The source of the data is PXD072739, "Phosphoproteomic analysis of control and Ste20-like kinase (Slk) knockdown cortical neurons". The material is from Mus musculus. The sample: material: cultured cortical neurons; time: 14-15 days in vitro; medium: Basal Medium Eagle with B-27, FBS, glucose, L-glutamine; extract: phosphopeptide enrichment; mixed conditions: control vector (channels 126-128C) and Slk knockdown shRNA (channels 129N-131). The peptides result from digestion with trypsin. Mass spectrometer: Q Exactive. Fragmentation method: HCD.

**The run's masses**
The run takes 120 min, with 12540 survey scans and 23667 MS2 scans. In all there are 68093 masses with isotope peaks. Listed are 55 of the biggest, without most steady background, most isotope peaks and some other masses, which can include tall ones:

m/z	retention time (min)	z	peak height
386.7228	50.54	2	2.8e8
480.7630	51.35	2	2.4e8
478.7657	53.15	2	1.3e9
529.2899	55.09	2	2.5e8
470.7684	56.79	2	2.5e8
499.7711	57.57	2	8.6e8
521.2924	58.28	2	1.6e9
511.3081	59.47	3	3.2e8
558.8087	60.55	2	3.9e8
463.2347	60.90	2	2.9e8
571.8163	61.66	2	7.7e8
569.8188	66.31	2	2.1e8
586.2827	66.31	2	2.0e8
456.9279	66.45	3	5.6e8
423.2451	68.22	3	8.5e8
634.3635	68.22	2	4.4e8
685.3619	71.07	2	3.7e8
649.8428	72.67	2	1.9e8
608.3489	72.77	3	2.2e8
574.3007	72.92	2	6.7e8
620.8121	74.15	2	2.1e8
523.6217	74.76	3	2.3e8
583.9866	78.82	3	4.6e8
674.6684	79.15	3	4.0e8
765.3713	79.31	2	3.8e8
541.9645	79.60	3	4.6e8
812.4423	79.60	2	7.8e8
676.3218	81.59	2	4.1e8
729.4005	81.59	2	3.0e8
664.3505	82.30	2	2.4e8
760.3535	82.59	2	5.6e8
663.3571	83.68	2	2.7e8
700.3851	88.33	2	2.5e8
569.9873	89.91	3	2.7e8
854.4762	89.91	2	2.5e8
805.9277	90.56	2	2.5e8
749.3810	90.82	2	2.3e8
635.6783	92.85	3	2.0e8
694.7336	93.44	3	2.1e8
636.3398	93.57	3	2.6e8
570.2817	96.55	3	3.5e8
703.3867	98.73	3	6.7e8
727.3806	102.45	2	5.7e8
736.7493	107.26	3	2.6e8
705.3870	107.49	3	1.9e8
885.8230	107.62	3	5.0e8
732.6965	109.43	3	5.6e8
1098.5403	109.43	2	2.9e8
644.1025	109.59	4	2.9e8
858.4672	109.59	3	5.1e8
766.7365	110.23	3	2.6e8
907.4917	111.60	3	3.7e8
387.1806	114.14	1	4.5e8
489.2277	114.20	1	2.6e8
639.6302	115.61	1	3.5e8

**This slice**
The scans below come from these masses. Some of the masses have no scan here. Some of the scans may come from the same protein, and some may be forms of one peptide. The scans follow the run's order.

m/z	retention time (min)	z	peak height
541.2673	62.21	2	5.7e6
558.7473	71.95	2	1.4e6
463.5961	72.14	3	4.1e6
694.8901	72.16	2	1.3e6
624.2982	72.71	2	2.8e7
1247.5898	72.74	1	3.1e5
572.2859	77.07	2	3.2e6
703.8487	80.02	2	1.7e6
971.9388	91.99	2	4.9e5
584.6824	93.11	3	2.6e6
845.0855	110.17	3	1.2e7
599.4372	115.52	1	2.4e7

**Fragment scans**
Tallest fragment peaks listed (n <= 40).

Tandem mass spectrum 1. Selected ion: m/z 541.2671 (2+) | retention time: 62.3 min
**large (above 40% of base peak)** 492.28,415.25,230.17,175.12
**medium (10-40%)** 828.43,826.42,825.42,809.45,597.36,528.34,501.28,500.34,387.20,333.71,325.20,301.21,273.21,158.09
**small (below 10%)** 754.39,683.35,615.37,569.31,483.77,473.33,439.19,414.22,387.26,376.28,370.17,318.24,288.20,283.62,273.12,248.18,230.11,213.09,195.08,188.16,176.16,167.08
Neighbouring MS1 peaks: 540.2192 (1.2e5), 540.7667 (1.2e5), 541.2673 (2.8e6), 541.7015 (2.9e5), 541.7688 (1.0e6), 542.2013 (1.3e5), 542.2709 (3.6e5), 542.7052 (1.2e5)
Interpretation: (+229.16)-ANLS(+79.97)PDR
Conf.: almost certain, 98%
Fragment annotation:
y(1)-NH3 158.09
y(1) 175.12
int PD 213.09
tag ion 230.17
y(2)-NH3 273.12
a(1) 273.21
b(1) 301.21
y(3)-NH3 370.17
y(3) 387.20
a(2) 387.26
b(2) 415.25
precursor-H3PO4^2 492.28
a(3) 500.34
b(3) 528.34
y(5)-H3PO4 569.31
b(4)-H3PO4 597.36
y(6)-H3PO4 683.35

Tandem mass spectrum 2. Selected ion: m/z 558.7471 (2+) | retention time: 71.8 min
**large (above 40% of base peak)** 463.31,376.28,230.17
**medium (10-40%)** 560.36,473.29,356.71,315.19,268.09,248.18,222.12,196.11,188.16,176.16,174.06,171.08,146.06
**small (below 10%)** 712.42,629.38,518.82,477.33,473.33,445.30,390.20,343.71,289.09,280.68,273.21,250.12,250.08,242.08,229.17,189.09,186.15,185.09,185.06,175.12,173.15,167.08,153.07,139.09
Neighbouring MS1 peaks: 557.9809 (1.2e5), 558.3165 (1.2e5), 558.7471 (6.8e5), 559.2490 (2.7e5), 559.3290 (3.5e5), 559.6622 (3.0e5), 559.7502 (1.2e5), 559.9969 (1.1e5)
Interpretation: (+42.01)-MDTS(+79.97)PSK(+229.16)
Conf.: almost certain, 98%
Fragment annotation:
a(1) 146.06
int PS-H2O 167.08
b(1) 174.06
int PS 185.09
tag ion 230.17
b(2) 289.09
y(4)-H3PO4^2 315.19
y(1) 376.28
y(2)-H2O 445.30
y(2) 463.31
y(3) 560.36
y(4)-H3PO4 629.38

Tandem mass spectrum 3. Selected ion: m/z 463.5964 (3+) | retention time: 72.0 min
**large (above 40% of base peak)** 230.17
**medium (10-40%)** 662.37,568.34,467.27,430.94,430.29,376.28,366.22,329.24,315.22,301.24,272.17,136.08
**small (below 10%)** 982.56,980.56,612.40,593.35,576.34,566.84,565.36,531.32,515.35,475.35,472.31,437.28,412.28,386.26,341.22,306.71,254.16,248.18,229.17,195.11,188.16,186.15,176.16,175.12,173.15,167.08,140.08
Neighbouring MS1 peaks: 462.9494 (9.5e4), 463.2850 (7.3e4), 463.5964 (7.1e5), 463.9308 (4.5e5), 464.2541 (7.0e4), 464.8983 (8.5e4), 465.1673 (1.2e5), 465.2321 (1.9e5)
Interpretation: (+229.16)-VTYS(+79.97)PRK(+229.16)
Conf.: almost certain, 98%
Fragment annotation:
imm(Y) 136.08
tag ion 230.17
int PR 254.16
a(1) 301.24
y(3)-NH3^2 306.71
y(3)^2 315.22
b(1) 329.24
y(1) 376.28
b(2)-H2O 412.28
b(2) 430.29
precursor-H3PO4^3 430.94
y(2)-NH3 515.35
a(3) 565.36
b(3) 593.35
y(3)-NH3 612.40
b(4)-H3PO4 662.37

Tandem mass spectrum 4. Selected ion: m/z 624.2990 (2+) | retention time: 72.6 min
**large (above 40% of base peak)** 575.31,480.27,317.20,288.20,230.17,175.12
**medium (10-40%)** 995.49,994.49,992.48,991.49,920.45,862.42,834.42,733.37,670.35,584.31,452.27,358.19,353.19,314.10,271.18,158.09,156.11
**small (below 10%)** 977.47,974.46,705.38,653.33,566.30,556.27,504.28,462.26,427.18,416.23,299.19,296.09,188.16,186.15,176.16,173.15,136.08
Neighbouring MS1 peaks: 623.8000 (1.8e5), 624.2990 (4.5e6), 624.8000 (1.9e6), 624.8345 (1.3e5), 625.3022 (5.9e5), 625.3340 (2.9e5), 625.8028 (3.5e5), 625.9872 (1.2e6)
Interpretation: (+229.16)-SYPS(+79.97)SELR
Conf.: highly likely, 85%
Runners-up: (+229.16)-SYPSS(+79.97)ELR [less likely, 10%]
Localization is not certain.
Fragment annotation under the best match:
imm(Y) 136.08
y(1)-NH3 158.09
y(1) 175.12
tag ion 230.17
y(2)-NH3 271.18
y(2) 288.20
b(1) 317.20
a(2) 452.27
b(2)-H2O 462.26
b(2) 480.27
y(4) 504.28
precursor-H3PO4^2 575.31
y(6)-H3PO4 670.35
b(5)-H3PO4 733.37
b(6)-H3PO4 862.42

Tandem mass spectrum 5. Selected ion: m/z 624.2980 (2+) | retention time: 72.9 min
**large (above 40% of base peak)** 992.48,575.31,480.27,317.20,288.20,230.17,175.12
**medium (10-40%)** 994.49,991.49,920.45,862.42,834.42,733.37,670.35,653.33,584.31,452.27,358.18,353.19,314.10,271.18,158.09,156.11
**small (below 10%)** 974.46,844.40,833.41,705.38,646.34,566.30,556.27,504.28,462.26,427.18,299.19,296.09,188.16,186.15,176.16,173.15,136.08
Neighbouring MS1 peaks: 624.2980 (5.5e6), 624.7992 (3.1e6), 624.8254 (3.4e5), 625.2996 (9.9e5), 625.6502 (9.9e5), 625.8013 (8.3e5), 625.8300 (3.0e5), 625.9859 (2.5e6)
The same precursor as scan 4 and at about the same time. The peaks in common include scan 4's b(1), b(2), y(1), y(2) and y(4).
Interpretation: (+229.16)-SYPS(+79.97)SELR
Conf.: highly likely, 90%
Runners-up: (+229.16)-SYPSS(+79.97)ELR [less likely, 5%]
Localization is not certain.
Fragment annotation under the best match:
imm(Y) 136.08
y(1)-NH3 158.09
y(1) 175.12
tag ion 230.17
y(2)-NH3 271.18
y(2) 288.20
b(1) 317.20
a(2) 452.27
b(2)-H2O 462.26
b(2) 480.27
y(4) 504.28
precursor-H3PO4^2 575.31
b(4)-H3PO4 646.34
y(6)-H3PO4 670.35
b(5)-H3PO4 733.37
y(7)-H3PO4 833.41
b(6)-H3PO4 862.42

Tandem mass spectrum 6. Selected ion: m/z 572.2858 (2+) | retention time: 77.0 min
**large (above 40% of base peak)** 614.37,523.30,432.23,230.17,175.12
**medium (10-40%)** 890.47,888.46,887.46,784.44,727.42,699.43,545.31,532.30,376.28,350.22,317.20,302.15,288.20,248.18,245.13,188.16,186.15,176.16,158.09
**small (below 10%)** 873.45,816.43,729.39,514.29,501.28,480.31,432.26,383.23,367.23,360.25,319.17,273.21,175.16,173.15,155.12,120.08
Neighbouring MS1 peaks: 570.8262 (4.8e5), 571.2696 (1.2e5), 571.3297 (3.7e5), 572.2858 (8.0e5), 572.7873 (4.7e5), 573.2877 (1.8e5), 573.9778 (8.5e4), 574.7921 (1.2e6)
Interpretation: (+229.16)-SDLS(+79.97)LGSR
Conf.: almost certain, 99%
Fragment annotation:
y(1)-NH3 158.09
y(1) 175.12
tag ion 230.17
y(2)-NH3 245.13
y(3)-NH3 302.15
b(1) 317.20
y(3) 319.17
b(2) 432.23
y(4) 432.26
y(5)-H3PO4 501.28
precursor-H3PO4^2 523.30
b(3) 545.31
y(6)-H3PO4 614.37
b(5)-H3PO4 727.42
y(7)-H3PO4 729.39
b(6)-H3PO4 784.44

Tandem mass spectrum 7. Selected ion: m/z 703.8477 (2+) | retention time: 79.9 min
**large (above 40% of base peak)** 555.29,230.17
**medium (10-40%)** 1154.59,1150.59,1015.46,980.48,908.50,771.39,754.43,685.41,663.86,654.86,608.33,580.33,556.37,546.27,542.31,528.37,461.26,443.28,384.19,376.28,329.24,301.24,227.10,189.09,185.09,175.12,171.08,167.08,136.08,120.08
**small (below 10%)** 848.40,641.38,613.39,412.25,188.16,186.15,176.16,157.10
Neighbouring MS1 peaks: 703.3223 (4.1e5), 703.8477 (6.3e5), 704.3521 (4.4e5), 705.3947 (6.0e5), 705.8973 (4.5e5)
Interpretation: (+229.16)-VNLES(+79.97)PGPER
Conf.: almost certain, 99%
Fragment annotation:
y(1) 175.12
tag ion 230.17
a(1) 301.24
b(1) 329.24
y(3)-NH3 384.19
b(2) 443.28
a(3) 528.37
y(5) 555.29
b(3) 556.37
precursor-H3PO4^2 654.86
b(4) 685.41
b(5)-H3PO4 754.43
b(7)-H3PO4 908.50
y(9)-H3PO4 980.48

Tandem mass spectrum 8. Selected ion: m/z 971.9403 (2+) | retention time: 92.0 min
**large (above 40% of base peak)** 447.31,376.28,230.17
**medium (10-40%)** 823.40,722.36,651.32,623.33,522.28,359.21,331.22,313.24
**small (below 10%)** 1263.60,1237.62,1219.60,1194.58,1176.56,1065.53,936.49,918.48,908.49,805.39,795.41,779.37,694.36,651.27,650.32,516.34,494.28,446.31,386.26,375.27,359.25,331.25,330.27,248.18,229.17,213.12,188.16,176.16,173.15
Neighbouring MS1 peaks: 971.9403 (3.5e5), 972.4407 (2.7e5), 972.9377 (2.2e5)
Interpretation: no confident match

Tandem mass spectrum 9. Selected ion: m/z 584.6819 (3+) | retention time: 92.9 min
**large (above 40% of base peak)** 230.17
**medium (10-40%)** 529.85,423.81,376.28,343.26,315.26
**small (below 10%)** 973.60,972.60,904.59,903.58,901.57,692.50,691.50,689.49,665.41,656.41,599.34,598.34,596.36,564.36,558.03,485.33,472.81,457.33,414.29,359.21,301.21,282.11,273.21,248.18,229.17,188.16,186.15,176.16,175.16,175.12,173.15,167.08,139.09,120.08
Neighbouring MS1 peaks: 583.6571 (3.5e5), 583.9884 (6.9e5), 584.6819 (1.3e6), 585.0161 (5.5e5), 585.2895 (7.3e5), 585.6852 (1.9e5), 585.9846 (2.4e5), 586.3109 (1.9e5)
Interpretation: (+229.16)-IPSS(+79.97)PDLK(+229.16)K(+229.16)
Conf.: highly likely, 95%
Fragment annotation:
tag ion 230.17
a(1) 315.26
b(1) 343.26
y(1) 376.28
y(3)^2 423.81
y(4)-NH3^2 472.81
y(5)^2 529.85
y(6)-H3PO4^2 564.36
b(4)-H3PO4 596.36
y(8)-H3PO4^2 656.41

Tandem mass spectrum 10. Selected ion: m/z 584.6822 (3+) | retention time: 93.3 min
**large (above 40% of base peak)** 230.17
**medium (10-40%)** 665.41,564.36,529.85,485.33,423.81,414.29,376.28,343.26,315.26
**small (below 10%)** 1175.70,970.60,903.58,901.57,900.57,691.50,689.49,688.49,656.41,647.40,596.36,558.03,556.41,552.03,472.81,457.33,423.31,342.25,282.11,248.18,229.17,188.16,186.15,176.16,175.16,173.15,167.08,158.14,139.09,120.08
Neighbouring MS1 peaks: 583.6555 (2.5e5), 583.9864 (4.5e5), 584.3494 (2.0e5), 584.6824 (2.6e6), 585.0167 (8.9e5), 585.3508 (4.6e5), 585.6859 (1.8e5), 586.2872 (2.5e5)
The same precursor as scan 9 and at about the same time. Recurring here: that scan's b(1), y(1), y(3)^2 and y(5)^2.
Interpretation: (+229.16)-IPSS(+79.97)PDLK(+229.16)K(+229.16)
Conf.: highly likely, 95%
Fragment annotation:
tag ion 230.17
a(1) 315.26
b(1) 343.26
y(1) 376.28
y(3)^2 423.81
y(4)-NH3^2 472.81
y(5)^2 529.85
precursor-H3PO4^3 552.03
y(6)-H3PO4^2 564.36
b(4)-H3PO4 596.36
y(8)-H3PO4^2 656.41

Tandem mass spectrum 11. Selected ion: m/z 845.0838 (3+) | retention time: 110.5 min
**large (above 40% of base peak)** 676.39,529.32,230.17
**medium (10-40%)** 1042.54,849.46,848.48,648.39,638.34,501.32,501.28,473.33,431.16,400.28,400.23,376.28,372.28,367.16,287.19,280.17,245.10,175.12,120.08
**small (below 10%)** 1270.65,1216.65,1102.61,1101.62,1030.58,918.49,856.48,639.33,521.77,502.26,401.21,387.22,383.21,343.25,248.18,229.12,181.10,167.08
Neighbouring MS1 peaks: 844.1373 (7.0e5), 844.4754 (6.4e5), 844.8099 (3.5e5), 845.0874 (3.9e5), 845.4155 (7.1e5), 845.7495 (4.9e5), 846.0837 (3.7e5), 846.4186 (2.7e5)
Interpretation: (+229.16)-GIEFPM(+15.99)ADLDALS(+79.97)PIHTPQR
Conf.: almost certain, 99%
Fragment annotation:
imm(F) 120.08
y(1) 175.12
int DL 229.12
tag ion 230.17
int PM(+15.99) 245.10
b(1) 287.19
a(2) 372.28
y(3)-NH3 383.21
y(3) 400.23
b(2) 400.28
int PM(+15.99)AD 431.16
y(4) 501.28
a(3) 501.32
b(3) 529.32
y(5) 638.34
a(4) 648.39
b(4) 676.39
y(7) 848.48
b(6)-CH4SO 856.48
y(9)-H3PO4 1030.58
b(8)-CH4SO 1042.54
y(10)-H3PO4 1101.62
y(11)-H3PO4 1216.65
b(10)-CH4SO 1270.65

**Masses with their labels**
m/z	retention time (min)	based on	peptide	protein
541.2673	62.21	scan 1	(+229.16)-ANLS(+79.97)PDR	Zc3h18
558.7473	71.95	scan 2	(+42.01)-MDTS(+79.97)PSK(+229.16)	Slc35g2
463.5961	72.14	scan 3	(+229.16)-VTYS(+79.97)PRK(+229.16)	Usp47
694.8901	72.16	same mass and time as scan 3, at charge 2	(+229.16)-VTYS(+79.97)PRK(+229.16)	Usp47
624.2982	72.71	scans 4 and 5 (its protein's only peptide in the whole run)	(+229.16)-SYPS(+79.97)SELR (site uncertain)	Clcn6 (rests on one peptide)
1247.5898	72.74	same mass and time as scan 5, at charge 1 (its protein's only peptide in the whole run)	(+229.16)-SYPS(+79.97)SELR (site uncertain)	Clcn6 (rests on one peptide)
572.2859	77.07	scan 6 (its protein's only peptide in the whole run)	(+229.16)-SDLS(+79.97)LGSR	Snx18 (rests on one peptide)
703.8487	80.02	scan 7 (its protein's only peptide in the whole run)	(+229.16)-VNLES(+79.97)PGPER	Vgf (rests on one peptide)
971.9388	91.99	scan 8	unassigned	-
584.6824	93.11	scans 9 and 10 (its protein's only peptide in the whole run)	(+229.16)-IPSS(+79.97)PDLK(+229.16)K(+229.16)	Kcna2 (rests on one peptide)
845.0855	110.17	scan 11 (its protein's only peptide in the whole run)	(+229.16)-GIEFPM(+15.99)ADLDALS(+79.97)PIHTPQR	Tom1l2 (rests on one peptide)
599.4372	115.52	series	likely a PEG-type polymer or detergent, one of a series with steps of C2H4O	-